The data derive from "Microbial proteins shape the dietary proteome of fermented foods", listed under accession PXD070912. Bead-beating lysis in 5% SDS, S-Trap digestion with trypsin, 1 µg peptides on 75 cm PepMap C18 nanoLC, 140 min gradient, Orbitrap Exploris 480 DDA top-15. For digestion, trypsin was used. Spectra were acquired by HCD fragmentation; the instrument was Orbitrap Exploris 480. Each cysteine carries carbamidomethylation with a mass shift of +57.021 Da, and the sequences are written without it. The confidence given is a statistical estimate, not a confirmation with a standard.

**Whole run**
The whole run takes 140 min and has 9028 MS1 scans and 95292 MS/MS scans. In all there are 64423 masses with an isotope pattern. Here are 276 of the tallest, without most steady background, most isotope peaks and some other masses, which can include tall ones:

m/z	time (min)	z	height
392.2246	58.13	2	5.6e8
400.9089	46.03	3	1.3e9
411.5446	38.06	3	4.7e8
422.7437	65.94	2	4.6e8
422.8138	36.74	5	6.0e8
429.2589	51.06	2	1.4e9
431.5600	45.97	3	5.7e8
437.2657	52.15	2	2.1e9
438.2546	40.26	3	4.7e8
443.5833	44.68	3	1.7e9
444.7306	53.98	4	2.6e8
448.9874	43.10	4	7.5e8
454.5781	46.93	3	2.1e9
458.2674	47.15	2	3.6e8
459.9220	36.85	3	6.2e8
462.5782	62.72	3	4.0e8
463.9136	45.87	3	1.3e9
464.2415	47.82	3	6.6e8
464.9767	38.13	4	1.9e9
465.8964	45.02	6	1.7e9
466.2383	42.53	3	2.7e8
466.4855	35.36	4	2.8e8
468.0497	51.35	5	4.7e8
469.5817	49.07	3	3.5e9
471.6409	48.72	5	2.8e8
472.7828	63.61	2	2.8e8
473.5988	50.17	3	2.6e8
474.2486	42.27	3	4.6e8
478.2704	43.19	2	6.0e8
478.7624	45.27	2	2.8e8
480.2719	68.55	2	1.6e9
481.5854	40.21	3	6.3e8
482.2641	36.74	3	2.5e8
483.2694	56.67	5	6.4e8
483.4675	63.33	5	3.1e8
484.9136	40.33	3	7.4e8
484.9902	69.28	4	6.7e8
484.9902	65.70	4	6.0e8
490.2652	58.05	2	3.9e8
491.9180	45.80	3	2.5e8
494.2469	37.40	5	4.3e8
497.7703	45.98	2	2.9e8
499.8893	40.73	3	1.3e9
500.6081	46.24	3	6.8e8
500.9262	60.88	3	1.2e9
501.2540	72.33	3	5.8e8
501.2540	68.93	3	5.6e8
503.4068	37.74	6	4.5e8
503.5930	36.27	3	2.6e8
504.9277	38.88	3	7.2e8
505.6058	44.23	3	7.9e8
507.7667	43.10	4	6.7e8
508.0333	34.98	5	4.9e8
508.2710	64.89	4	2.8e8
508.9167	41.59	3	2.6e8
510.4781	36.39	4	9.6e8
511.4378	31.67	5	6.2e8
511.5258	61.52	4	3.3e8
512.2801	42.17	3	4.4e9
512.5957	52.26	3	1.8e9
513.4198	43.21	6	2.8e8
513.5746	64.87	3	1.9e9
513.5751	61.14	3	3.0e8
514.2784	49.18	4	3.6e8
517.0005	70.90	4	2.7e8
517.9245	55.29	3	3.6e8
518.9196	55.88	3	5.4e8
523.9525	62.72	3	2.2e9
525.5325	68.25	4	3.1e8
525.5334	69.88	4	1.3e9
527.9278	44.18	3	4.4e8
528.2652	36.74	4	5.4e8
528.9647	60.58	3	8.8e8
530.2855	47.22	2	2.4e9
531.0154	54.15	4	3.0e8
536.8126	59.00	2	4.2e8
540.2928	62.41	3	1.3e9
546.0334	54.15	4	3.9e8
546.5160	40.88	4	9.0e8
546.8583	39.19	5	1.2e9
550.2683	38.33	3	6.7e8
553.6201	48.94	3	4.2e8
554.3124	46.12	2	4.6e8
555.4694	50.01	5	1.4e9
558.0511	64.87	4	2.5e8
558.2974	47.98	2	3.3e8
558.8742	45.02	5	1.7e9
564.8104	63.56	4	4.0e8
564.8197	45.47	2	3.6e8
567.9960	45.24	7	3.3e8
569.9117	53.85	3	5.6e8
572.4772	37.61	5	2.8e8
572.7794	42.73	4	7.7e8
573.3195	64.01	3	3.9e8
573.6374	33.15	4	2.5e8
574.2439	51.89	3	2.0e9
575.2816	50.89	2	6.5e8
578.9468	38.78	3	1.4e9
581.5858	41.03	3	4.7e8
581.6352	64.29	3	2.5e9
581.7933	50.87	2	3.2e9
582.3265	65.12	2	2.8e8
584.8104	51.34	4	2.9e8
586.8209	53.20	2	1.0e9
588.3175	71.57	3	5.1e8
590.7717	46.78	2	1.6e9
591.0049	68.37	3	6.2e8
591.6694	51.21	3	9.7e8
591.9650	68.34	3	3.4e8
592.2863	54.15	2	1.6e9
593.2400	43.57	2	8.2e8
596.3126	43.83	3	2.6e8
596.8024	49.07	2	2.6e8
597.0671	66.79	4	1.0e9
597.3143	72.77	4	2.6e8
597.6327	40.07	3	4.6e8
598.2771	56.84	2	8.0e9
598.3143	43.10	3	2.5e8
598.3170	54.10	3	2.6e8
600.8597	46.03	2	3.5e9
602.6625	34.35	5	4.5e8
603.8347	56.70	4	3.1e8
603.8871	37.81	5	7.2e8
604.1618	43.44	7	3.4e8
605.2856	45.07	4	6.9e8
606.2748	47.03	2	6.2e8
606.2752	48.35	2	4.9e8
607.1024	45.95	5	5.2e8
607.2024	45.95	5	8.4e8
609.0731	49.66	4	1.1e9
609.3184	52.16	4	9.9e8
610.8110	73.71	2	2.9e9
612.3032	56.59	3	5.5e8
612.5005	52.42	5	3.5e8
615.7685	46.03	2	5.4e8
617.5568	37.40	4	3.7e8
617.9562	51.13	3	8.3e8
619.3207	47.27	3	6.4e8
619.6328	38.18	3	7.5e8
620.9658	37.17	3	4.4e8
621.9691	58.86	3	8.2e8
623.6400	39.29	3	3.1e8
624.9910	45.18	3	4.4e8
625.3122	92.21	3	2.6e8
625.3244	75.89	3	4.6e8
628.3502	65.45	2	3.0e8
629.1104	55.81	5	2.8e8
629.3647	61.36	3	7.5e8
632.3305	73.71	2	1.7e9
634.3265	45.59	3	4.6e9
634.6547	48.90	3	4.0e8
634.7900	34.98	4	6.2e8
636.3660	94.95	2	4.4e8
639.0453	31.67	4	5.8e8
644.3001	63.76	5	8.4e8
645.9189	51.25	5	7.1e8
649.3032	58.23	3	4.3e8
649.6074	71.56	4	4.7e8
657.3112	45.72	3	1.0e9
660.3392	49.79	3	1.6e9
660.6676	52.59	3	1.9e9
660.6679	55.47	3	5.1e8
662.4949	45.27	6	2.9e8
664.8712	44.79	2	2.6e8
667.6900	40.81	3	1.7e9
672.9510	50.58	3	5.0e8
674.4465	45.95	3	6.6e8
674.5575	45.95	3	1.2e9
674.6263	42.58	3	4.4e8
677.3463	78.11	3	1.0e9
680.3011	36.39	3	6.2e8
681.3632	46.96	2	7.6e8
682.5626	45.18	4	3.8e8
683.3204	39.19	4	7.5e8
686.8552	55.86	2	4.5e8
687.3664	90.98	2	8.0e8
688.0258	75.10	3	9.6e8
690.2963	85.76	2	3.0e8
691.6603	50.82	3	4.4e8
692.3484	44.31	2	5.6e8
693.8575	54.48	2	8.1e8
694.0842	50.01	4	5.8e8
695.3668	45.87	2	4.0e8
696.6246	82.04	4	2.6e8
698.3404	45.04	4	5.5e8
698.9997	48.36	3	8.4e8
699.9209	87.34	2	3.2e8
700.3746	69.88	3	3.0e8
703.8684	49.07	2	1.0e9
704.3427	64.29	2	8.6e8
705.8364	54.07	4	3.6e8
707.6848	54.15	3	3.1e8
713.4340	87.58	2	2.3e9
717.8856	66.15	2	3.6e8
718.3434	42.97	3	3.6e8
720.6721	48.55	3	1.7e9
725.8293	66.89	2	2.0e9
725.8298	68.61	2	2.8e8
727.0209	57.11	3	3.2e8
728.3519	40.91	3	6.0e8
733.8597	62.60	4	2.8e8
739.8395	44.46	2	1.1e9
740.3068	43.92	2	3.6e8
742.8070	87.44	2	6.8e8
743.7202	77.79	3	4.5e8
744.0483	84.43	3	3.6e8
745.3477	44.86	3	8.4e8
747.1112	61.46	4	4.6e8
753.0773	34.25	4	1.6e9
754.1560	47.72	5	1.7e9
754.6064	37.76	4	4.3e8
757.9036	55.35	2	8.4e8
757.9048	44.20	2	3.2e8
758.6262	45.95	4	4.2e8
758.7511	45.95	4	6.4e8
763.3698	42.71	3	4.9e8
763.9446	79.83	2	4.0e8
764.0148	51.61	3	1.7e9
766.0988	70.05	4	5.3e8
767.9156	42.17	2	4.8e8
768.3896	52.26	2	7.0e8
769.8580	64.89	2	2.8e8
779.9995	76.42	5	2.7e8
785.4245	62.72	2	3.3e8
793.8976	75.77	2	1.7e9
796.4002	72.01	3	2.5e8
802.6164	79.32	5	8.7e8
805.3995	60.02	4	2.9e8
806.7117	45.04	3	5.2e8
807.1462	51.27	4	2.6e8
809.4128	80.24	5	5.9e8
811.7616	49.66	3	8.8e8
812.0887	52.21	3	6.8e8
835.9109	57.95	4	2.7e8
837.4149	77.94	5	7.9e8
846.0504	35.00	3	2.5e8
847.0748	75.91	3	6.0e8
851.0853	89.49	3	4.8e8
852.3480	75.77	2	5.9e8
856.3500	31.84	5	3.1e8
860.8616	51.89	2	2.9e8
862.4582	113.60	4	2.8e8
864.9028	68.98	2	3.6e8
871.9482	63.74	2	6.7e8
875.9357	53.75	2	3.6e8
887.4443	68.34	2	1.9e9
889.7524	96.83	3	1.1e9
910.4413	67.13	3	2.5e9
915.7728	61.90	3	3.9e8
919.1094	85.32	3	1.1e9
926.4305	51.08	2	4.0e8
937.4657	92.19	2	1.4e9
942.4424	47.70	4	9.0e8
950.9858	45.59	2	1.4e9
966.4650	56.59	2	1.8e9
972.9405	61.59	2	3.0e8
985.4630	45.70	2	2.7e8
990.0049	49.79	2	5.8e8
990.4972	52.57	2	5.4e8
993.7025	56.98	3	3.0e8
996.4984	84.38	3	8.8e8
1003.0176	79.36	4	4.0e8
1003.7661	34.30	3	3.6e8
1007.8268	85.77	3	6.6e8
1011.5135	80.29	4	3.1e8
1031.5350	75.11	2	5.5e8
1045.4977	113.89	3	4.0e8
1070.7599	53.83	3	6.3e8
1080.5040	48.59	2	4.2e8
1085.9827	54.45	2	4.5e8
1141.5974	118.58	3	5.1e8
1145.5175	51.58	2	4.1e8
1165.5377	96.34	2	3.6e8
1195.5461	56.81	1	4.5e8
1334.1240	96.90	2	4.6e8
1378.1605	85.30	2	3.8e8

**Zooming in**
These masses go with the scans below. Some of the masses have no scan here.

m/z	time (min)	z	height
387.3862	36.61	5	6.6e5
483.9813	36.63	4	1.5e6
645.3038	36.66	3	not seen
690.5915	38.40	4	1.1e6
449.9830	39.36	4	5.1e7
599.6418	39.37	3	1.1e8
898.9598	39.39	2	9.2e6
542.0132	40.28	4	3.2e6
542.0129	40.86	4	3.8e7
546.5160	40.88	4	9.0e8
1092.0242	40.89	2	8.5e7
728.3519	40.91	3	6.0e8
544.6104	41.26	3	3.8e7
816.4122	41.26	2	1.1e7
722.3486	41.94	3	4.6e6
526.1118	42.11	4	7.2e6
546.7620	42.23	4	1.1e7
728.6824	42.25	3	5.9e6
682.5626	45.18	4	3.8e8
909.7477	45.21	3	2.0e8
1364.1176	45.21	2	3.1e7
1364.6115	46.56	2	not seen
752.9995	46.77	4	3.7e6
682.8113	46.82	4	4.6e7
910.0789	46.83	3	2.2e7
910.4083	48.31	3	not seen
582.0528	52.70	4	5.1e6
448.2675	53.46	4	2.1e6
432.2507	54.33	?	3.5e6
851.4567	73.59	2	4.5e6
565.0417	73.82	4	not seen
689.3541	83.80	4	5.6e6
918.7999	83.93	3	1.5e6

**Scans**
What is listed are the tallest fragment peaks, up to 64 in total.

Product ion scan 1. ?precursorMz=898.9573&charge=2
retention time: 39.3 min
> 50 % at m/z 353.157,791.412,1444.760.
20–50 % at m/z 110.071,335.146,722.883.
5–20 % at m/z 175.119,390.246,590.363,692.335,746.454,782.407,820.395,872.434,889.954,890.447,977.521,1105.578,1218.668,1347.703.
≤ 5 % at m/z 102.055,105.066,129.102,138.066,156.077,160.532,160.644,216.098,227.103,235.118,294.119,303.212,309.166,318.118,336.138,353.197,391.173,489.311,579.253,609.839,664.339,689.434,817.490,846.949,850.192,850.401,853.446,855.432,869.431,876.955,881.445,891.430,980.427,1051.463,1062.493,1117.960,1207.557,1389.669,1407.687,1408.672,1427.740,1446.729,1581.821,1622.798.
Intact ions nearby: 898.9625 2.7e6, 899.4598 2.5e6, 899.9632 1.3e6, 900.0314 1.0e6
Peaks accounted for: 175.119 y1 | 303.212 y2 | 390.246 y3 | 489.311 y4 | 590.363 y5 | 689.434 y6 | 746.454 y7 | 817.490 y8 | 977.521 y9 | 1105.578 y10 | 1218.668 y11 | 609.839 y11 2+ | 1347.703 y12 | 1444.760 y13 | 722.883 y13 2+ | 1581.821 y14 | 791.412 y14 2+ | 216.098 b2 | 353.157 b3 | 579.253 b5 | 692.335 b6 | 820.395 b7 | 980.427 b8 | 1051.463 b9 | 1207.557 b11 | 1622.798 b15 | 1427.740 y13-NH3 | 782.407 y14-H2O 2+ | 335.146 b3-H2O | 1389.669 b13-H2O | 664.339 a6 | 889.954 precursor-H2O 2+ | 890.447 precursor-NH3 2+ | 227.103 int PE | 235.118 int HP | 102.055 imm(E) | 110.071 imm(H)
Match: SQHPELQCAGVTVSKR
Assignment confidence: 99%

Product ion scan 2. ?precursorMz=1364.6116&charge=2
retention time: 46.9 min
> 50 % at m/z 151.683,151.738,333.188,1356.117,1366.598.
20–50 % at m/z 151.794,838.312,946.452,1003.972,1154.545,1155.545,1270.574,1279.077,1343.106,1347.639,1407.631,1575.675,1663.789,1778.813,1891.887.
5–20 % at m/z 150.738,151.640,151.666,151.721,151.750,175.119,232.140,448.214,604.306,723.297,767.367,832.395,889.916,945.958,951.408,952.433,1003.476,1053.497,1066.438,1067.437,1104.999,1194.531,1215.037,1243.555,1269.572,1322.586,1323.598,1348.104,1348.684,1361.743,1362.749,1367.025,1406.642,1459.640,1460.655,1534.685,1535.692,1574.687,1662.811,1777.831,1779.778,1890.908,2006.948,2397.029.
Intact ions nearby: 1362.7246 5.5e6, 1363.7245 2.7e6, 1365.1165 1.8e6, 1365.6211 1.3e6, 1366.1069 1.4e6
Peaks accounted for: 175.119 y1 | 232.140 y2 | 333.188 y3 | 448.214 y4 | 604.306 y6 | 767.367 y7 | 952.433 y9 | 1053.497 y10 | 1154.545 y11 | 1269.572 y12 | 1406.642 y13 | 1534.685 y14 | 1662.811 y15 | 1777.831 y16 | 1890.908 y17 | 945.958 y17 2+ | 1003.476 y18 2+ | 723.297 b8 | 838.312 b9 | 951.408 b10 | 1066.438 b11 | 1194.531 b12 | 1322.586 b13 | 1459.640 b14 | 1574.687 b15 | 1356.117 precursor-NH3 2+ | 1067.437 b11 13C | 1155.545 y11 13C | 1270.574 y12 13C | 1323.598 b13 13C | 1460.655 b14 13C | 1535.692 y14 13C
Match: TAAGGYSDDIN(+0.98)KQHDTTNAYGVDTGR
Assignment confidence: 95%

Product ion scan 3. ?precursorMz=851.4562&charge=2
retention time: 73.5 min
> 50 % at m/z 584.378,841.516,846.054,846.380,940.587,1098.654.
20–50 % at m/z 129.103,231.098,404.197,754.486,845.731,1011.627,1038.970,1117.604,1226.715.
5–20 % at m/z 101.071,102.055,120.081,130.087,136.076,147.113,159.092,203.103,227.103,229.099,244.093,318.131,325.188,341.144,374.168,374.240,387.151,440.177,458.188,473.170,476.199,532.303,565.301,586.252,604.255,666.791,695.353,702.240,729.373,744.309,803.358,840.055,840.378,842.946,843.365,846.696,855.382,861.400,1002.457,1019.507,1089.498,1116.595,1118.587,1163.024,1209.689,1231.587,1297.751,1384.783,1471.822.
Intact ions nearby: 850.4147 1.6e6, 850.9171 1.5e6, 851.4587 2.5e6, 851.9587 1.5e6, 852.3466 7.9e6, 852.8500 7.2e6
Peaks accounted for: 147.113 y1 | 374.240 y3 | 584.378 y5 | 754.486 y7 | 841.516 y8 | 940.587 y9 | 1011.627 y10 | 1098.654 y11 | 1226.715 y12 | 1297.751 y13 | 1384.783 y14 | 1471.822 y15 | 231.098 b2 | 318.131 b3 | 476.199 b5 | 604.255 b6 | 861.400 b9 | 129.103 y1-H2O | 130.087 y1-NH3 | 1209.689 y12-NH3 | 387.151 b4-H2O | 458.188 b5-H2O | 586.252 b6-H2O | 744.309 b8-H2O | 203.103 a2 | 842.946 precursor-NH3 2+ | 325.188 int PIN | 374.168 int SSAQ | 101.071 imm(Q) | 102.055 imm(E)
Match: TESSAQSAVSGLPINLK
Assignment confidence: 99%

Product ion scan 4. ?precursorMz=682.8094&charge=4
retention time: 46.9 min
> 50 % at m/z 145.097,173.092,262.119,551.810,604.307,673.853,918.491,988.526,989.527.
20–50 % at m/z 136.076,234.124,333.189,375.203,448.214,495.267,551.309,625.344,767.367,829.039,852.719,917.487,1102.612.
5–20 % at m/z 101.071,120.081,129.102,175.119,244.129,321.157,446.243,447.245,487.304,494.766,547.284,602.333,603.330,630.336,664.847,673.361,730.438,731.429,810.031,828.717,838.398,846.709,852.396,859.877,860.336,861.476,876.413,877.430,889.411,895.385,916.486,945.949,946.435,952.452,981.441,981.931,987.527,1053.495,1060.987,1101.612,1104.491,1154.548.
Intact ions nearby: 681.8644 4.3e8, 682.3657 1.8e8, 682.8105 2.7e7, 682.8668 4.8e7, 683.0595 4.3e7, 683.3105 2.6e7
Same neutral mass as scan 2, at another charge and at about the same time. Recurring here: scan 2's y3, y4, y6, y7, y9, y10, y11 and y17 2+.
Peaks accounted for: 175.119 y1 | 333.189 y3 | 448.214 y4 | 547.284 y5 | 604.307 y6 | 767.367 y7 | 838.398 y8 | 952.452 y9 | 1053.495 y10 | 1154.548 y11 | 889.411 y16 2+ | 945.949 y17 2+ | 1060.987 y19 2+ | 1104.491 y20 2+ | 810.031 y22 3+ | 829.039 y23 3+ | 852.719 y24 3+ | 173.092 b2 | 244.129 b3 | 981.441 b19 2+ | 145.097 a2 | 101.071 imm(Q) | 136.076 imm(Y)
Match: TAAGGYSDDIN(+0.98)KQHDTTNAYGVDTGR
Assignment confidence: 70%
Other possibilities: TAAGGYSDDINKQ(+0.98)HDTTNAYGVDTGR, probability 20%
The doubt is over which residue is modified.

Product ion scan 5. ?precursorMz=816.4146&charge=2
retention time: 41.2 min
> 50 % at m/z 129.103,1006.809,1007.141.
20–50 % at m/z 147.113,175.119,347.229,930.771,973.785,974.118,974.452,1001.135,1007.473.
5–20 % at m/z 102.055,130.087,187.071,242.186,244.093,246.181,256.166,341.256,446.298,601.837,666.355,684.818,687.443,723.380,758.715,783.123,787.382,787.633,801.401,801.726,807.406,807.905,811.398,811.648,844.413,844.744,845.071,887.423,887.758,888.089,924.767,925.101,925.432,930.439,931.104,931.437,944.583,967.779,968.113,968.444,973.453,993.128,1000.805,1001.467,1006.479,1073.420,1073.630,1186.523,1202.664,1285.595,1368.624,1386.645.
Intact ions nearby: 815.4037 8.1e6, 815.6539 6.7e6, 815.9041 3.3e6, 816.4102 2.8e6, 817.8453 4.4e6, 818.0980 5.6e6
Peaks accounted for: 147.113 y1 | 246.181 y2 | 347.229 y3 | 446.298 y4 | 687.443 y7 | 944.583 y9 | 1073.630 y10 | 1202.664 y11 | 601.837 y11 2+ | 666.355 y12 2+ | 723.380 y13 2+ | 187.071 b2 | 1186.523 b11 | 1285.595 b12 | 1386.645 b13 | 129.103 y1-H2O | 130.087 y1-NH3 | 1368.624 b13-H2O | 684.818 b13-H2O 2+ | 807.406 precursor-H2O 2+ | 807.905 precursor-NH3 2+ | 102.055 imm(E)
Match: GENEEEEKGAIVTVK
Assignment confidence: 99%

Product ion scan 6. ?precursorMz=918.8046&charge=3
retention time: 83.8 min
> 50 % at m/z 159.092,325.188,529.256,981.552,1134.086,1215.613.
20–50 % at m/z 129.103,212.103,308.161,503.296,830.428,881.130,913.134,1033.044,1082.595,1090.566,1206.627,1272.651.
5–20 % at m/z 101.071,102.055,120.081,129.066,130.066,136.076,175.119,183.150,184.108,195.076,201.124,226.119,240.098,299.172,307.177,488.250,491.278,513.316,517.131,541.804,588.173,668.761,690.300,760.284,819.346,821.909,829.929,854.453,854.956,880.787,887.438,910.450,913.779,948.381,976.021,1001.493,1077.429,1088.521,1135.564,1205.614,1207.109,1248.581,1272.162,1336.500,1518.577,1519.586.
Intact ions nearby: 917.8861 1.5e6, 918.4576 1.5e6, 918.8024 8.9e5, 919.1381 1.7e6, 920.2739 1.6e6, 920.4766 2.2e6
Peaks accounted for: 175.119 y1 | 513.316 y4 | 981.552 y8 | 491.278 y8 2+ | 1082.595 y9 | 541.804 y9 2+ | 976.021 y16 2+ | 1033.044 y17 2+ | 212.103 b2 | 325.188 b3 | 488.250 b4 | 1135.564 b10 | 195.076 b2-NH3 | 307.177 b3-H2O | 308.161 b3-NH3 | 184.108 a2 | 101.071 imm(Q) | 102.055 imm(E) | 120.081 imm(F) | 136.076 imm(Y)
Match: NPIYSNNFGKFFEITPEKNPQLR as its M+1 isotope
Assignment confidence: 90%

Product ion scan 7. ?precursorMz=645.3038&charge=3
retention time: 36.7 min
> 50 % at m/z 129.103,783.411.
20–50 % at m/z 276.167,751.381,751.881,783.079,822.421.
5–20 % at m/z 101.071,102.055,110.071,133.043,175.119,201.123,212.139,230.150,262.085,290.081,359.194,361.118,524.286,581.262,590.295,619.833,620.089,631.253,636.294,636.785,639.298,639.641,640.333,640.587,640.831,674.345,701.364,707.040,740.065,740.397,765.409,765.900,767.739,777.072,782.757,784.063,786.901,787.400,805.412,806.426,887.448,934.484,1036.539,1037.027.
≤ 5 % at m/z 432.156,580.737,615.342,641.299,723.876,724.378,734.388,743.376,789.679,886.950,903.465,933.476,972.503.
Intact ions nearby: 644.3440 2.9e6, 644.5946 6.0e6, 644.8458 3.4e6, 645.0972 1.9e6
Peaks accounted for: 175.119 y1 | 674.345 y10 2+ | 751.381 y12 2+ | 786.901 y13 2+ | 822.421 y14 2+ | 290.081 b2 | 361.118 b3 | 432.156 b4 | 133.043 a1 | 262.085 a2 | 639.298 precursor-NH3 3+ | 102.055 imm(E) | 751.881 y12 2+ 13C | 787.400 y13 2+ 13C
Match: CEAAPGCGEWKRPMKR as its M+1 isotope
Assignment confidence: 90%

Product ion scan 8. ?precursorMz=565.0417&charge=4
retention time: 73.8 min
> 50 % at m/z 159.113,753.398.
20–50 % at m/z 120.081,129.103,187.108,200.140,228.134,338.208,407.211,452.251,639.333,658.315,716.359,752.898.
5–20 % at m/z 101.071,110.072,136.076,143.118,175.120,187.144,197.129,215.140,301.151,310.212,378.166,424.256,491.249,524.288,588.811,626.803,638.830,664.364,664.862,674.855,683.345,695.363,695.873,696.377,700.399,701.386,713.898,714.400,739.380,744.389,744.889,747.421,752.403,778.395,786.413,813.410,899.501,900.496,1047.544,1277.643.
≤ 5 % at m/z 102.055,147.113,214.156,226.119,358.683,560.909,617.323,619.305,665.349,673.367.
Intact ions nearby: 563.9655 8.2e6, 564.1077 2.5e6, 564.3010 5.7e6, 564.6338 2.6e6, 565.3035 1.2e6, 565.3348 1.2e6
Peaks accounted for: 147.113 y1 | 695.363 y6 | 626.803 y11 2+ | 683.345 y12 2+ | 778.395 b7 | 129.103 y1-H2O | 101.071 imm(Q) | 102.055 imm(E) | 110.072 imm(H) | 120.081 imm(F)
Match: LLNHGDQILDEANKAFLGCK as its M+1 isotope
Assignment confidence: 60%
Other possibilities: other, probability 40%

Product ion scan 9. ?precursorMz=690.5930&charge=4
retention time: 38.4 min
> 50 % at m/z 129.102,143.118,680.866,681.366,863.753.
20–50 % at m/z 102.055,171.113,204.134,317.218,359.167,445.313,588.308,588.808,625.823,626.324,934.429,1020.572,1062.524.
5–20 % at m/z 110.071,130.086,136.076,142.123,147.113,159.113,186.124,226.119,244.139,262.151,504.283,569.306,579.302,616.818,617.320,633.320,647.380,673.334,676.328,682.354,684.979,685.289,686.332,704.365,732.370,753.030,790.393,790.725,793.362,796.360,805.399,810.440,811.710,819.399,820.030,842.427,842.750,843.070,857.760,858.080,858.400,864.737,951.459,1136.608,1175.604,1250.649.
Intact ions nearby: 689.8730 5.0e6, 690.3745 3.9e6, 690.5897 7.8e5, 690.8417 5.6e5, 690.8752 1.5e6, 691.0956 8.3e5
Peaks accounted for: 147.113 y1 | 633.320 y6 | 704.365 y7 | 805.399 y8 | 790.393 y22 3+ | 863.753 y24 3+ | 171.113 b2 | 504.283 b5 | 129.102 y1-H2O | 130.086 y1-NH3 | 143.118 a2 | 686.332 precursor-NH3 4+ | 102.055 imm(E) | 136.076 imm(Y) | 790.725 y22 3+ 13C
Match: AVGYLSGKKEETKEM(+15.99)ASETAEATANK
Assignment confidence: 90%

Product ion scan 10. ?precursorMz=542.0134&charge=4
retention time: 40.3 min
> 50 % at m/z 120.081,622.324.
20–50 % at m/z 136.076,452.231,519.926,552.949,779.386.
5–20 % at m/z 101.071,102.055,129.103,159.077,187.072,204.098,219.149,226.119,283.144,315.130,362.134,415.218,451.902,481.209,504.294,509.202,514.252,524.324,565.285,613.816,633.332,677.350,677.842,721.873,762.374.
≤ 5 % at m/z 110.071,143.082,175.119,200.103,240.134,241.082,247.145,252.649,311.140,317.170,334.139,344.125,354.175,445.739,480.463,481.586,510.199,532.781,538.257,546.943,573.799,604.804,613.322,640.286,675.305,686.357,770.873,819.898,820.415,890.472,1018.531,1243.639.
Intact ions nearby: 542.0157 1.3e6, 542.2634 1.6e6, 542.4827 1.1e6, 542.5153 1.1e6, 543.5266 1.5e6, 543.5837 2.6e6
Peaks accounted for: 175.119 y1 | 504.294 y5 | 252.649 y5 2+ | 633.332 y6 | 317.170 y6 2+ | 762.374 y7 | 890.472 y8 | 445.739 y8 2+ | 1018.531 y9 | 573.799 y10 2+ | 1243.639 y11 | 622.324 y11 2+ | 415.218 y11 3+ | 686.357 y12 2+ | 721.873 y13 2+ | 481.586 y13 3+ | 779.386 y14 2+ | 519.926 y14 3+ | 552.949 y15 3+ | 362.134 b3 | 509.202 b4 | 565.285 y10-NH3 2+ | 613.322 y11-H2O 2+ | 613.816 y11-NH3 2+ | 677.350 y12-H2O 2+ | 677.842 y12-NH3 2+ | 770.873 y14-NH3 2+ | 820.415 y15-NH3 2+ | 344.125 b3-H2O | 102.055 a1 | 334.139 a3 | 481.209 a4 | 159.077 int DA-CO | 187.072 int DA | 200.103 int AQ | 219.149 int FV-CO | 226.119 int QP | 247.145 int FV | 283.144 int YF-CO | 311.140 int YF | 315.130 int DAQ | 354.175 int QPQ | 101.071 imm(Q) | 120.081 imm(F) | 136.076 imm(Y)
Match: ES(-18.01)YFVDAQPQQKEEGSKGR
Assignment confidence: 60%
Other possibilities: E(-18.01)SYFVDAQPQQKEEGSKGR, probability 25%
The doubt is over which residue is modified.

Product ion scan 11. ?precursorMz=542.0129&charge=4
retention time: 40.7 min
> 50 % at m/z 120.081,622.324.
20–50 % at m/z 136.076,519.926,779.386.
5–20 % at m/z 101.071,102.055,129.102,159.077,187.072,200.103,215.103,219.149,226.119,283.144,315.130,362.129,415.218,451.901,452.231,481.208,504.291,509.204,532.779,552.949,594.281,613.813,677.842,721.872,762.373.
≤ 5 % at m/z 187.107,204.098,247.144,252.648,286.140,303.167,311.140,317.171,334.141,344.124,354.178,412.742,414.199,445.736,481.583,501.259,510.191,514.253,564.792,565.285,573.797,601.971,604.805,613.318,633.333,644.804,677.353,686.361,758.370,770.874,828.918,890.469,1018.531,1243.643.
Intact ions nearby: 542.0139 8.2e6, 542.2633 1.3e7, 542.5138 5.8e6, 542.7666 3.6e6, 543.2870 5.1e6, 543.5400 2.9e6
Peaks accounted for: 504.291 y5 | 252.648 y5 2+ | 633.333 y6 | 317.171 y6 2+ | 762.373 y7 | 890.469 y8 | 445.736 y8 2+ | 1018.531 y9 | 573.797 y10 2+ | 1243.643 y11 | 622.324 y11 2+ | 415.218 y11 3+ | 721.872 y13 2+ | 481.583 y13 3+ | 779.386 y14 2+ | 519.926 y14 3+ | 828.918 y15 2+ | 552.949 y15 3+ | 601.971 y16 3+ | 509.204 b4 | 501.259 y9-NH3 2+ | 564.792 y10-H2O 2+ | 565.285 y10-NH3 2+ | 613.318 y11-H2O 2+ | 613.813 y11-NH3 2+ | 677.353 y12-H2O 2+ | 677.842 y12-NH3 2+ | 770.874 y14-NH3 2+ | 344.124 b3-H2O | 102.055 a1 | 334.141 a3 | 481.208 a4 | 159.077 int DA-CO | 187.072 int DA | 187.107 int VD-CO | 200.103 int AQ | 215.103 int VD | 219.149 int FV-CO | 226.119 int QP | 247.144 int FV | 283.144 int YF-CO | 286.140 int VDA | 311.140 int YF | 315.130 int DAQ | 354.178 int QPQ | 414.199 int VDAQ | 101.071 imm(Q) | 120.081 imm(F) | 136.076 imm(Y)
Match: ES(-18.01)YFVDAQPQQKEEGSKGR
Assignment confidence: 60%
Other possibilities: E(-18.01)SYFVDAQPQQKEEGSKGR, probability 25%
The doubt is over which residue is modified.

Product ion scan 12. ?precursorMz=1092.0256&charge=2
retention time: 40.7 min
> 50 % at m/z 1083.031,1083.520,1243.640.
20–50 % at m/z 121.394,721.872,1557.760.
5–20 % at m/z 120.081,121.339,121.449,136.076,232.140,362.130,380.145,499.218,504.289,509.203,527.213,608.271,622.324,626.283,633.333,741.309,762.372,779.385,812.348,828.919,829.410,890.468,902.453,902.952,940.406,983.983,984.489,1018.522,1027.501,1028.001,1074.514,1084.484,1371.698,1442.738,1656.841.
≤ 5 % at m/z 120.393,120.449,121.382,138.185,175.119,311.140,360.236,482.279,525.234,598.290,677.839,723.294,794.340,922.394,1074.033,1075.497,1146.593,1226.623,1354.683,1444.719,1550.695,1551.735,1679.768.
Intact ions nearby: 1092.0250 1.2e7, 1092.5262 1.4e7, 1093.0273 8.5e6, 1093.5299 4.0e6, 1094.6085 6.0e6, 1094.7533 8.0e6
Peaks accounted for: 175.119 y1 | 232.140 y2 | 360.236 y3 | 504.289 y5 | 633.333 y6 | 762.372 y7 | 890.468 y8 | 1018.522 y9 | 1146.593 y10 | 1243.640 y11 | 622.324 y11 2+ | 1371.698 y12 | 1442.738 y13 | 721.872 y13 2+ | 1557.760 y14 | 779.385 y14 2+ | 1656.841 y15 | 828.919 y15 2+ | 902.453 y16 2+ | 983.983 y17 2+ | 1027.501 y18 2+ | 380.145 b3 | 527.213 b4 | 626.283 b5 | 741.309 b6 | 812.348 b7 | 940.406 b8 | 1679.768 b14 | 1226.623 y11-NH3 | 1354.683 y12-NH3 | 677.839 y12-NH3 2+ | 509.203 b4-H2O | 608.271 b5-H2O | 723.294 b6-H2O | 794.340 b7-H2O | 922.394 b8-H2O | 499.218 a4 | 598.290 a5 | 311.140 int YF | 525.234 int YFVD | 120.081 imm(F) | 136.076 imm(Y) | 902.952 y16 2+ 13C | 984.489 y17 2+ 13C | 1028.001 y18 2+ 13C
Match: ESYFVDAQPQQKEEGSKGR
Assignment confidence: 99%

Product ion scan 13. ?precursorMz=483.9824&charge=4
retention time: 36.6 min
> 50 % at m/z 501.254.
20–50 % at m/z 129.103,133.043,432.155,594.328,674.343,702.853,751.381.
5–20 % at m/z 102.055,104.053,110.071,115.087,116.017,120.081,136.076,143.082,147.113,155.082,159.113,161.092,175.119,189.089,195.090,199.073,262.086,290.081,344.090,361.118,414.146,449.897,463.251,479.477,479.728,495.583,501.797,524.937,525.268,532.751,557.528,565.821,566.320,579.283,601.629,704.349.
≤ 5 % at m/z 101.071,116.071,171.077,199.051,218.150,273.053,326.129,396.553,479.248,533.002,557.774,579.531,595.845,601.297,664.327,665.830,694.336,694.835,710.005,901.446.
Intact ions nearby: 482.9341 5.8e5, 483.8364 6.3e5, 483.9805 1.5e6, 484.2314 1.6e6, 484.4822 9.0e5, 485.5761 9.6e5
Peaks accounted for: 175.119 y1 | 565.821 y8 2+ | 594.328 y9 2+ | 396.553 y9 3+ | 674.343 y10 2+ | 449.897 y10 3+ | 702.853 y11 2+ | 751.381 y12 2+ | 501.254 y12 3+ | 524.937 y13 3+ | 290.081 b2 | 361.118 b3 | 432.155 b4 | 665.830 y10-NH3 2+ | 694.336 y11-NH3 2+ | 414.146 b4-H2O | 133.043 a1 | 262.086 a2 | 479.477 precursor-H2O 4+ | 479.728 precursor-NH3 4+ | 115.087 int AA-CO | 143.082 int AA | 155.082 int PG | 102.055 imm(E) | 104.053 imm(M) | 525.268 y13 3+ 13C | 566.320 y8 2+ 13C | 694.835 y11-NH3 2+ 13C
Match: CEAAPGCGEWKRPMKR
Assignment confidence: 99%

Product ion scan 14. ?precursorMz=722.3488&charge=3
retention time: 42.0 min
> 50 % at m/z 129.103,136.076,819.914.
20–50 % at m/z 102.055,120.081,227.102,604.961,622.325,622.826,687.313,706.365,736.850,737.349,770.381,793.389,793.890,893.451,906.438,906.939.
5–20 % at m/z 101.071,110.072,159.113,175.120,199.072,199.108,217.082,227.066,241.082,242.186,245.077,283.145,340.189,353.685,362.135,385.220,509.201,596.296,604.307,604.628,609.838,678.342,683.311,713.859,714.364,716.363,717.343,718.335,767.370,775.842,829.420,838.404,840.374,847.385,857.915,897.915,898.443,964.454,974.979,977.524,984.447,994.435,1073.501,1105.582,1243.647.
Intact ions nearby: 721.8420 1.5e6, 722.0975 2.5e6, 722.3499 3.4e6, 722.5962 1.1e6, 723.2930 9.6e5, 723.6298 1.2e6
Peaks accounted for: 175.120 y1 | 1243.647 y11 | 622.325 y11 2+ | 770.381 y14 2+ | 819.914 y15 2+ | 893.451 y16 2+ | 974.979 y17 2+ | 217.082 b2 | 199.072 b2-H2O | 362.135 b3-H2O | 509.201 b4-H2O | 102.055 a1 | 385.220 int QQK | 101.071 imm(Q) | 120.081 imm(F) | 136.076 imm(Y) | 622.826 y11 2+ 13C
Match: ESYFVD(-18.01)AQPQQKEEGSKGR
Assignment confidence: 40%
Other possibilities: other, probability 60%

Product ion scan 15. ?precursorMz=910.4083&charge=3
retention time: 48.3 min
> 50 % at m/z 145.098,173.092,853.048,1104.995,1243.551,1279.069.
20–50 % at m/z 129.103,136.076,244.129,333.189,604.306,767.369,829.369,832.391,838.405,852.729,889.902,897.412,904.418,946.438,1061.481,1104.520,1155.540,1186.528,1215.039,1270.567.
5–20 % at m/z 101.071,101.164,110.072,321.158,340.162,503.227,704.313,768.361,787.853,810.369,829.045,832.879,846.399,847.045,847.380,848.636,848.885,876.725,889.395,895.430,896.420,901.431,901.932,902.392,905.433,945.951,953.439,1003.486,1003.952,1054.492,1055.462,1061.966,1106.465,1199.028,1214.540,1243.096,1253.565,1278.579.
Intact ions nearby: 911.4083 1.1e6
Compared with scan 2, this peptide measures about 0.99 Da heavier. The peaks in common include that scan's y3, y6 and y7. Moved by the same mass, divided by the ion's charge: that scan's y9 to 953.439, y10 to 1054.492, y11 to 1155.540, y12 to 1270.567, y17 2+ to 946.438.
Peaks accounted for: 333.189 y3 | 604.306 y6 | 767.369 y7 | 838.405 y8 | 953.439 y9 | 1054.492 y10 | 1155.540 y11 | 1270.567 y12 | 704.313 y13 2+ | 832.391 y15 2+ | 889.902 y16 2+ | 946.438 y17 2+ | 1003.952 y18 2+ | 1061.481 y19 2+ | 1104.995 y20 2+ | 1186.528 y21 2+ | 1215.039 y22 2+ | 1243.551 y23 2+ | 1279.069 y24 2+ | 853.048 y24 3+ | 876.725 y25 3+ | 173.092 b2 | 244.129 b3 | 787.853 b15 2+ | 1199.028 b23 2+ | 340.162 b5-H2O | 503.227 b6-H2O | 829.369 b16-H2O 2+ | 145.098 a2 | 904.418 precursor-H2O 3+ | 101.071 imm(Q) | 110.072 imm(H) | 136.076 imm(Y)
Match: TAAGGYSDDIN(+0.98)KQHDTTN(+0.98)AYGVDTGR
Assignment confidence: 85%
Other possibilities: TAAGGYSDDINKQ(+0.98)HDTTN(+0.98)AYGVDTGR, probability 15%
The doubt is over which residue is modified.

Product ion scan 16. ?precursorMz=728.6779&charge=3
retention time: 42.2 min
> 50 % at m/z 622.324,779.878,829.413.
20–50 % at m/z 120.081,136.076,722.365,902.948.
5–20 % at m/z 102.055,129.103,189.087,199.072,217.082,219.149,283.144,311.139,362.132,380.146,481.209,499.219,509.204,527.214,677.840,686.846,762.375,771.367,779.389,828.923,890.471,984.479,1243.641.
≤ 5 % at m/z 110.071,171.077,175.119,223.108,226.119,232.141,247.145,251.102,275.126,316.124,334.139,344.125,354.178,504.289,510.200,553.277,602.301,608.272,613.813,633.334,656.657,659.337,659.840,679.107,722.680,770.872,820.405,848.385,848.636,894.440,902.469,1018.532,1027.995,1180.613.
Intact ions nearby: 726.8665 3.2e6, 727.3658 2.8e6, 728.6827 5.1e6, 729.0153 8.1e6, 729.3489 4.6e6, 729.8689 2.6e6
Relative to scan 12, this peptide measures about 0.98 Da heavier. Shared peaks include scan 12's y2, y5, y6, y7, y8, y9, y11 and y11 2+. Shifted by that mass, divided by the ion's charge: that scan's y13 2+ to 722.365, y14 2+ to 779.878, y15 2+ to 829.413, y16 2+ to 902.948, y17 2+ to 984.479.
Peaks accounted for: 175.119 y1 | 232.141 y2 | 504.289 y5 | 633.334 y6 | 762.375 y7 | 890.471 y8 | 1018.532 y9 | 1243.641 y11 | 622.324 y11 2+ | 686.846 y12 2+ | 722.365 y13 2+ | 779.878 y14 2+ | 829.413 y15 2+ | 902.948 y16 2+ | 602.301 y16 3+ | 984.479 y17 2+ | 656.657 y17 3+ | 1027.995 y18 2+ | 217.082 b2 | 380.146 b3 | 527.214 b4 | 613.813 y11-NH3 2+ | 677.840 y12-H2O 2+ | 770.872 y14-H2O 2+ | 771.367 y14-NH3 2+ | 820.405 y15-H2O 2+ | 894.440 y16-NH3 2+ | 199.072 b2-H2O | 362.132 b3-H2O | 509.204 b4-H2O | 608.272 b5-H2O | 102.055 a1 | 189.087 a2 | 499.219 a4 | 722.680 precursor-H2O 3+ | 219.149 int FV-CO | 223.108 int SY-CO | 226.119 int PQ | 247.145 int FV | 251.102 int SY | 283.144 int YF-CO | 311.139 int YF | 354.178 int PQQ | 120.081 imm(F) | 136.076 imm(Y)
Match: ESYFVDAQ(+0.98)PQQKEEGSKGR
Assignment confidence: 99%

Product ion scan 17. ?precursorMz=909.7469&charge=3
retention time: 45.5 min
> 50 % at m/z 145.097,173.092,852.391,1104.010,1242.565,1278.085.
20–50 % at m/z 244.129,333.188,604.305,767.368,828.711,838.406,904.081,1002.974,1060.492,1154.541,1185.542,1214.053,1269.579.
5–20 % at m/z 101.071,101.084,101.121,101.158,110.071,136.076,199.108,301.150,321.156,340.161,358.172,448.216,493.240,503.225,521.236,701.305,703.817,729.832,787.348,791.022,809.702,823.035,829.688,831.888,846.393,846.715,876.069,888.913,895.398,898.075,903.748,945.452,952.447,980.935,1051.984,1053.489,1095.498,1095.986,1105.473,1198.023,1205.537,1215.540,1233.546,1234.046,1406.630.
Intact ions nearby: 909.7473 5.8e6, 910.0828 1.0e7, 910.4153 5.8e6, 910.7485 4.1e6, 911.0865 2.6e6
Against scan 2, the neutral mass is about 0.99 Da lighter. Recurring here: that scan's y4, y6, y7, y9, y10, y11, y12 and y13. Shifted by that mass, divided by the ion's charge: scan 2's y17 2+ to 945.452, y18 2+ to 1002.974.
Peaks accounted for: 333.188 y3 | 448.216 y4 | 604.305 y6 | 767.368 y7 | 838.406 y8 | 952.447 y9 | 1053.489 y10 | 1154.541 y11 | 1269.579 y12 | 1406.630 y13 | 703.817 y13 2+ | 831.888 y15 2+ | 888.913 y16 2+ | 945.452 y17 2+ | 1002.974 y18 2+ | 1060.492 y19 2+ | 1104.010 y20 2+ | 1185.542 y21 2+ | 1214.053 y22 2+ | 1242.565 y23 2+ | 828.711 y23 3+ | 1278.085 y24 2+ | 852.391 y24 3+ | 876.069 y25 3+ | 173.092 b2 | 244.129 b3 | 301.150 b4 | 358.172 b5 | 521.236 b6 | 729.832 b14 2+ | 787.348 b15 2+ | 980.935 b19 2+ | 1198.023 b23 2+ | 1051.984 y19-NH3 2+ | 1095.498 y20-NH3 2+ | 1205.537 y22-NH3 2+ | 1233.546 y23-H2O 2+ | 1234.046 y23-NH3 2+ | 340.161 b5-H2O | 503.225 b6-H2O | 145.097 a2 | 493.240 a6 | 903.748 precursor-H2O 3+ | 904.081 precursor-NH3 3+ | 101.071 imm(Q) | 110.071 imm(H) | 136.076 imm(Y)
Match: TAAGGYSDDINKQHDTTNAYGVDTGR
Assignment confidence: 99%

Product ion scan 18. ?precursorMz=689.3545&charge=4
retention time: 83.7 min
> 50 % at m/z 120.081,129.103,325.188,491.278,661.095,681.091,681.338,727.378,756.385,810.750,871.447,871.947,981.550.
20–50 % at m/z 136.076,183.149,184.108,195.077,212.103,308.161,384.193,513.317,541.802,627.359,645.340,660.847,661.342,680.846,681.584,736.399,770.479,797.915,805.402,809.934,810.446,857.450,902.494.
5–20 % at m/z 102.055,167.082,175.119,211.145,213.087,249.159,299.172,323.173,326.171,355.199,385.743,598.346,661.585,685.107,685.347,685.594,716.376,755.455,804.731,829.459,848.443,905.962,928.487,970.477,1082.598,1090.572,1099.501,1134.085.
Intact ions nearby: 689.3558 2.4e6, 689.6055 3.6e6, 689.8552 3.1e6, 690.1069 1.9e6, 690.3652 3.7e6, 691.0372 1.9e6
Peaks accounted for: 175.119 y1 | 513.317 y4 | 627.359 y5 | 755.455 y6 | 981.550 y8 | 491.278 y8 2+ | 1082.598 y9 | 541.802 y9 2+ | 598.346 y10 2+ | 736.399 y12 2+ | 809.934 y13 2+ | 902.494 y15 2+ | 212.103 b2 | 325.188 b3 | 195.077 b2-NH3 | 308.161 b3-NH3 | 184.108 a2 | 355.199 int PEK | 102.055 imm(E) | 120.081 imm(F) | 136.076 imm(Y)
Match: NPIYSNNFGKFFEITPEKNPQLR as its M+1 isotope
Assignment confidence: 90%

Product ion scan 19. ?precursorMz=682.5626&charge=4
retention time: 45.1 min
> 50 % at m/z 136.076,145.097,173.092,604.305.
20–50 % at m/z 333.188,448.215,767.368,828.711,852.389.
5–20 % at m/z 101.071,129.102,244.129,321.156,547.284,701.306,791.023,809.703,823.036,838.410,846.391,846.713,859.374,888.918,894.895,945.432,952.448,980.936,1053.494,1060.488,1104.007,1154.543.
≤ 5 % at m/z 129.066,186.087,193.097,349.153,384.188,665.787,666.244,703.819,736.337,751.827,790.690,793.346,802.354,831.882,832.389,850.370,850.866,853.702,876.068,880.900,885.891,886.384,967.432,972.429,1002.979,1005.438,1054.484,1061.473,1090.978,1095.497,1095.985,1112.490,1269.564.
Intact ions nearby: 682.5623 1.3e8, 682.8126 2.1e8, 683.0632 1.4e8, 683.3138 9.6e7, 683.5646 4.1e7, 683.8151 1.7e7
The same neutral mass as scan 17, in a different charge state and at about the same time. The peaks in common include that scan's y13 2+, y16 2+, y18 2+, y19 2+, y20 2+, y23 3+, y24 3+ and y25 3+.
Peaks accounted for: 333.188 y3 | 448.215 y4 | 547.284 y5 | 604.305 y6 | 767.368 y7 | 384.188 y7 2+ | 838.410 y8 | 952.448 y9 | 1053.494 y10 | 1154.543 y11 | 1269.564 y12 | 703.819 y13 2+ | 888.918 y16 2+ | 1002.979 y18 2+ | 1060.488 y19 2+ | 1104.007 y20 2+ | 736.337 y20 3+ | 790.690 y21 3+ | 809.703 y22 3+ | 828.711 y23 3+ | 852.389 y24 3+ | 876.068 y25 3+ | 173.092 b2 | 244.129 b3 | 980.936 b19 2+ | 1090.978 b21 2+ | 1095.497 y20-NH3 2+ | 972.429 b19-NH3 2+ | 145.097 a2 | 129.066 int AG | 186.087 int NA | 349.153 int NAY | 101.071 imm(Q) | 136.076 imm(Y) | 791.023 y21 3+ 13C
Match: TAAGGYSDDINKQHDTTNAYGVDTGR
Assignment confidence: 99%

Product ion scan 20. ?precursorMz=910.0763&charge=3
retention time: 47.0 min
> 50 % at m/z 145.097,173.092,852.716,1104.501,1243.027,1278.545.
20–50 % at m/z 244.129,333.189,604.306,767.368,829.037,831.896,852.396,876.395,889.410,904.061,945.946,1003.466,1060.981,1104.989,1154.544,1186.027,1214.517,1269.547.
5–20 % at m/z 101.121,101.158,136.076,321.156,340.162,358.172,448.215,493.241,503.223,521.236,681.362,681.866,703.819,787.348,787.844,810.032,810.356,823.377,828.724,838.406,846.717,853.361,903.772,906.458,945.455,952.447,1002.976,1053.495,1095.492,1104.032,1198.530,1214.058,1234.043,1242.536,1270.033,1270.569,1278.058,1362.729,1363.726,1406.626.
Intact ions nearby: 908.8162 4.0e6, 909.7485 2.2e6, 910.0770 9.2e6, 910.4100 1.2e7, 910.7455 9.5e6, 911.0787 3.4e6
The same neutral mass as scan 2, in a different charge state and at about the same time. Recurring here: scan 2's y6, y7, y9, y10, y11, y13, y17 2+ and y18 2+.
Peaks accounted for: 333.189 y3 | 448.215 y4 | 604.306 y6 | 767.368 y7 | 838.406 y8 | 952.447 y9 | 1053.495 y10 | 1154.544 y11 | 1406.626 y13 | 703.819 y13 2+ | 831.896 y15 2+ | 889.410 y16 2+ | 945.946 y17 2+ | 1003.466 y18 2+ | 1060.981 y19 2+ | 1104.501 y20 2+ | 1186.027 y21 2+ | 829.037 y23 3+ | 852.716 y24 3+ | 876.395 y25 3+ | 173.092 b2 | 244.129 b3 | 358.172 b5 | 521.236 b6 | 787.844 b15 2+ | 823.377 y15-NH3 2+ | 1095.492 y20-H2O 2+ | 1234.043 y23-H2O 2+ | 340.162 b5-H2O | 503.223 b6-H2O | 145.097 a2 | 493.241 a6 | 136.076 imm(Y)
Match: TAAGGYSDDIN(+0.98)KQHDTTNAYGVDTGR
Assignment confidence: 95%

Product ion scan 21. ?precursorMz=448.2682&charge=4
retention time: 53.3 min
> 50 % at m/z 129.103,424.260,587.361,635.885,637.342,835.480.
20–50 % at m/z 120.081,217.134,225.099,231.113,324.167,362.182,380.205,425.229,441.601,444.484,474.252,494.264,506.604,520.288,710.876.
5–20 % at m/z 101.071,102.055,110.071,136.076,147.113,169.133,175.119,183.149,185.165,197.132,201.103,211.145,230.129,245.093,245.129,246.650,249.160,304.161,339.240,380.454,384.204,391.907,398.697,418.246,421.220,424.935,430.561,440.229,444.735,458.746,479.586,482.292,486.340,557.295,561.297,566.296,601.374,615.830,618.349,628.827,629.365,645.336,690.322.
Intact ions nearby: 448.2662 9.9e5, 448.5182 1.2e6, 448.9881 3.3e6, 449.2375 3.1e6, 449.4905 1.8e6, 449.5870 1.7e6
Peaks accounted for: 175.119 y1 | 486.340 y4 | 601.374 y5 | 835.480 y7 | 418.246 y7 2+ | 482.292 y8 2+ | 587.361 y10 2+ | 391.907 y10 3+ | 635.885 y11 2+ | 424.260 y11 3+ | 225.099 b2 | 324.167 b3 | 421.220 b4 | 520.288 b5 | 339.240 int PLK | 110.071 imm(H)
Match: SHVPVPPLKPHDVLVR
Assignment confidence: 99%

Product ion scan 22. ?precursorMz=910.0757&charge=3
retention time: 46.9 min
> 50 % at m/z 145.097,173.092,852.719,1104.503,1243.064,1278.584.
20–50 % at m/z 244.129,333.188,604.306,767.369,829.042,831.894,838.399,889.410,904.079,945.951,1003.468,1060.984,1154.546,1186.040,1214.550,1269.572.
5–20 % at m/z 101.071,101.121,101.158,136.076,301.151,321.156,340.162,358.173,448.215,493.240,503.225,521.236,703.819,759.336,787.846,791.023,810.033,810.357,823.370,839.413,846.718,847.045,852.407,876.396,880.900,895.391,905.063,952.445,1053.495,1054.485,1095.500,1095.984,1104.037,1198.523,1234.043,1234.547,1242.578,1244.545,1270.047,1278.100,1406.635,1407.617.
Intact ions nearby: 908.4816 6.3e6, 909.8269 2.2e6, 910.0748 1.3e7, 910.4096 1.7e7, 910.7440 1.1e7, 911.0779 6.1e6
The same precursor as scan 20 and at about the same time. Shared peaks include that scan's y15 2+, y16 2+, y17 2+, y18 2+, y19 2+, y20 2+, y24 3+ and y25 3+.
Peaks accounted for: 333.188 y3 | 448.215 y4 | 604.306 y6 | 767.369 y7 | 838.399 y8 | 952.445 y9 | 1053.495 y10 | 1154.546 y11 | 1269.572 y12 | 1406.635 y13 | 703.819 y13 2+ | 831.894 y15 2+ | 889.410 y16 2+ | 945.951 y17 2+ | 1003.468 y18 2+ | 1060.984 y19 2+ | 1104.503 y20 2+ | 1214.550 y22 2+ | 852.719 y24 3+ | 876.396 y25 3+ | 173.092 b2 | 244.129 b3 | 301.151 b4 | 358.173 b5 | 521.236 b6 | 787.846 b15 2+ | 1198.523 b23 2+ | 759.336 y14-NH3 2+ | 880.900 y16-NH3 2+ | 1095.500 y20-H2O 2+ | 1095.984 y20-NH3 2+ | 1234.043 y23-H2O 2+ | 1234.547 y23-NH3 2+ | 1270.047 y24-NH3 2+ | 340.162 b5-H2O | 503.225 b6-H2O | 145.097 a2 | 493.240 a6 | 904.079 precursor-H2O 3+ | 101.071 imm(Q) | 136.076 imm(Y)
Match: TAAGGYSDDIN(+0.98)KQHDTTNAYGVDTGR
Assignment confidence: 95%

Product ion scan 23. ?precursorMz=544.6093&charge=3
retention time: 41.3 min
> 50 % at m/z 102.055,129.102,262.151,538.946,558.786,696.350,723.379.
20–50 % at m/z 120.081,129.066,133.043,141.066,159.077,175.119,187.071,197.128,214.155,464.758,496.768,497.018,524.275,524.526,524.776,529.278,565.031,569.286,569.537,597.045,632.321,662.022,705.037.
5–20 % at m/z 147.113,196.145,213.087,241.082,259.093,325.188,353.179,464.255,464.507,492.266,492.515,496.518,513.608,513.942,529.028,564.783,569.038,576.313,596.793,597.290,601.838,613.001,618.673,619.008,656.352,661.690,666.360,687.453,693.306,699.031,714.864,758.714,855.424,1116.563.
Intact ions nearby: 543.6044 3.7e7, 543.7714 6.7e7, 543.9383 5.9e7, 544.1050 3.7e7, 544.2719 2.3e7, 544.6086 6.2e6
The same neutral mass as scan 5, in a different charge state and at about the same time. Recurring here: that scan's b2, y1, y11 2+, y12 2+ and y13 2+.
Peaks accounted for: 147.113 y1 | 601.838 y11 2+ | 666.360 y12 2+ | 723.379 y13 2+ | 187.071 b2 | 129.102 y1-H2O | 714.864 y13-NH3 2+ | 159.077 a2 | 102.055 imm(E)
Match: GENEEEEKGAIVTVK
Assignment confidence: 85%
Other possibilities: other, probability 15%

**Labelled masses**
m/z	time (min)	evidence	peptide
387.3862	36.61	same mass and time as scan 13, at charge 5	CEAAPGCGEWKRPMKR
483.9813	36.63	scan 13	CEAAPGCGEWKRPMKR
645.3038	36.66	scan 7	CEAAPGCGEWKRPMKR as its M+1 isotope
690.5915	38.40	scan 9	AVGYLSGKKEETKEM(+15.99)ASETAEATANK
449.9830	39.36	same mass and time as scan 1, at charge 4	SQHPELQCAGVTVSKR
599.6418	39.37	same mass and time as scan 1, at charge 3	SQHPELQCAGVTVSKR
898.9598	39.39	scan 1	SQHPELQCAGVTVSKR
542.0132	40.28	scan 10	ES(-18.01)YFVDAQPQQKEEGSKGR (site uncertain)
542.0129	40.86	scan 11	ES(-18.01)YFVDAQPQQKEEGSKGR (site uncertain)
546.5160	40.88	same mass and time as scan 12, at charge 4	ESYFVDAQPQQKEEGSKGR
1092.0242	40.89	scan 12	ESYFVDAQPQQKEEGSKGR
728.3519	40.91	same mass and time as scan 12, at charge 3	ESYFVDAQPQQKEEGSKGR
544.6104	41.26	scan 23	GENEEEEKGAIVTVK
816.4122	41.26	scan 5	GENEEEEKGAIVTVK
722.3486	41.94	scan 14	ESYFVD(-18.01)AQPQQKEEGSKGR (only a guess)
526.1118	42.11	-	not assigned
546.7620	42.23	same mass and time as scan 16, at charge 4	ESYFVDAQ(+0.98)PQQKEEGSKGR
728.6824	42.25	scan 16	ESYFVDAQ(+0.98)PQQKEEGSKGR
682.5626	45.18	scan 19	TAAGGYSDDINKQHDTTNAYGVDTGR
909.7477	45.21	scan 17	TAAGGYSDDINKQHDTTNAYGVDTGR
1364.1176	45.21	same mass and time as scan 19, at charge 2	TAAGGYSDDINKQHDTTNAYGVDTGR
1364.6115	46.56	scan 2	TAAGGYSDDIN(+0.98)KQHDTTNAYGVDTGR
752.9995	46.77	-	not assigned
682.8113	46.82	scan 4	TAAGGYSDDIN(+0.98)KQHDTTNAYGVDTGR (site uncertain)
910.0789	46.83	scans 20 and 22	TAAGGYSDDIN(+0.98)KQHDTTNAYGVDTGR
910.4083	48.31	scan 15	TAAGGYSDDIN(+0.98)KQHDTTN(+0.98)AYGVDTGR (site uncertain)
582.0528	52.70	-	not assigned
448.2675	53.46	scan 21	SHVPVPPLKPHDVLVR
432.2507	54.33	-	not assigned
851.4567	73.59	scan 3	TESSAQSAVSGLPINLK
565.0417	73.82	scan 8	LLNHGDQILDEANKAFLGCK as its M+1 isotope (uncertain)
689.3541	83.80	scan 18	NPIYSNNFGKFFEITPEKNPQLR as its M+1 isotope
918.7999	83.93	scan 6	NPIYSNNFGKFFEITPEKNPQLR as its M+1 isotope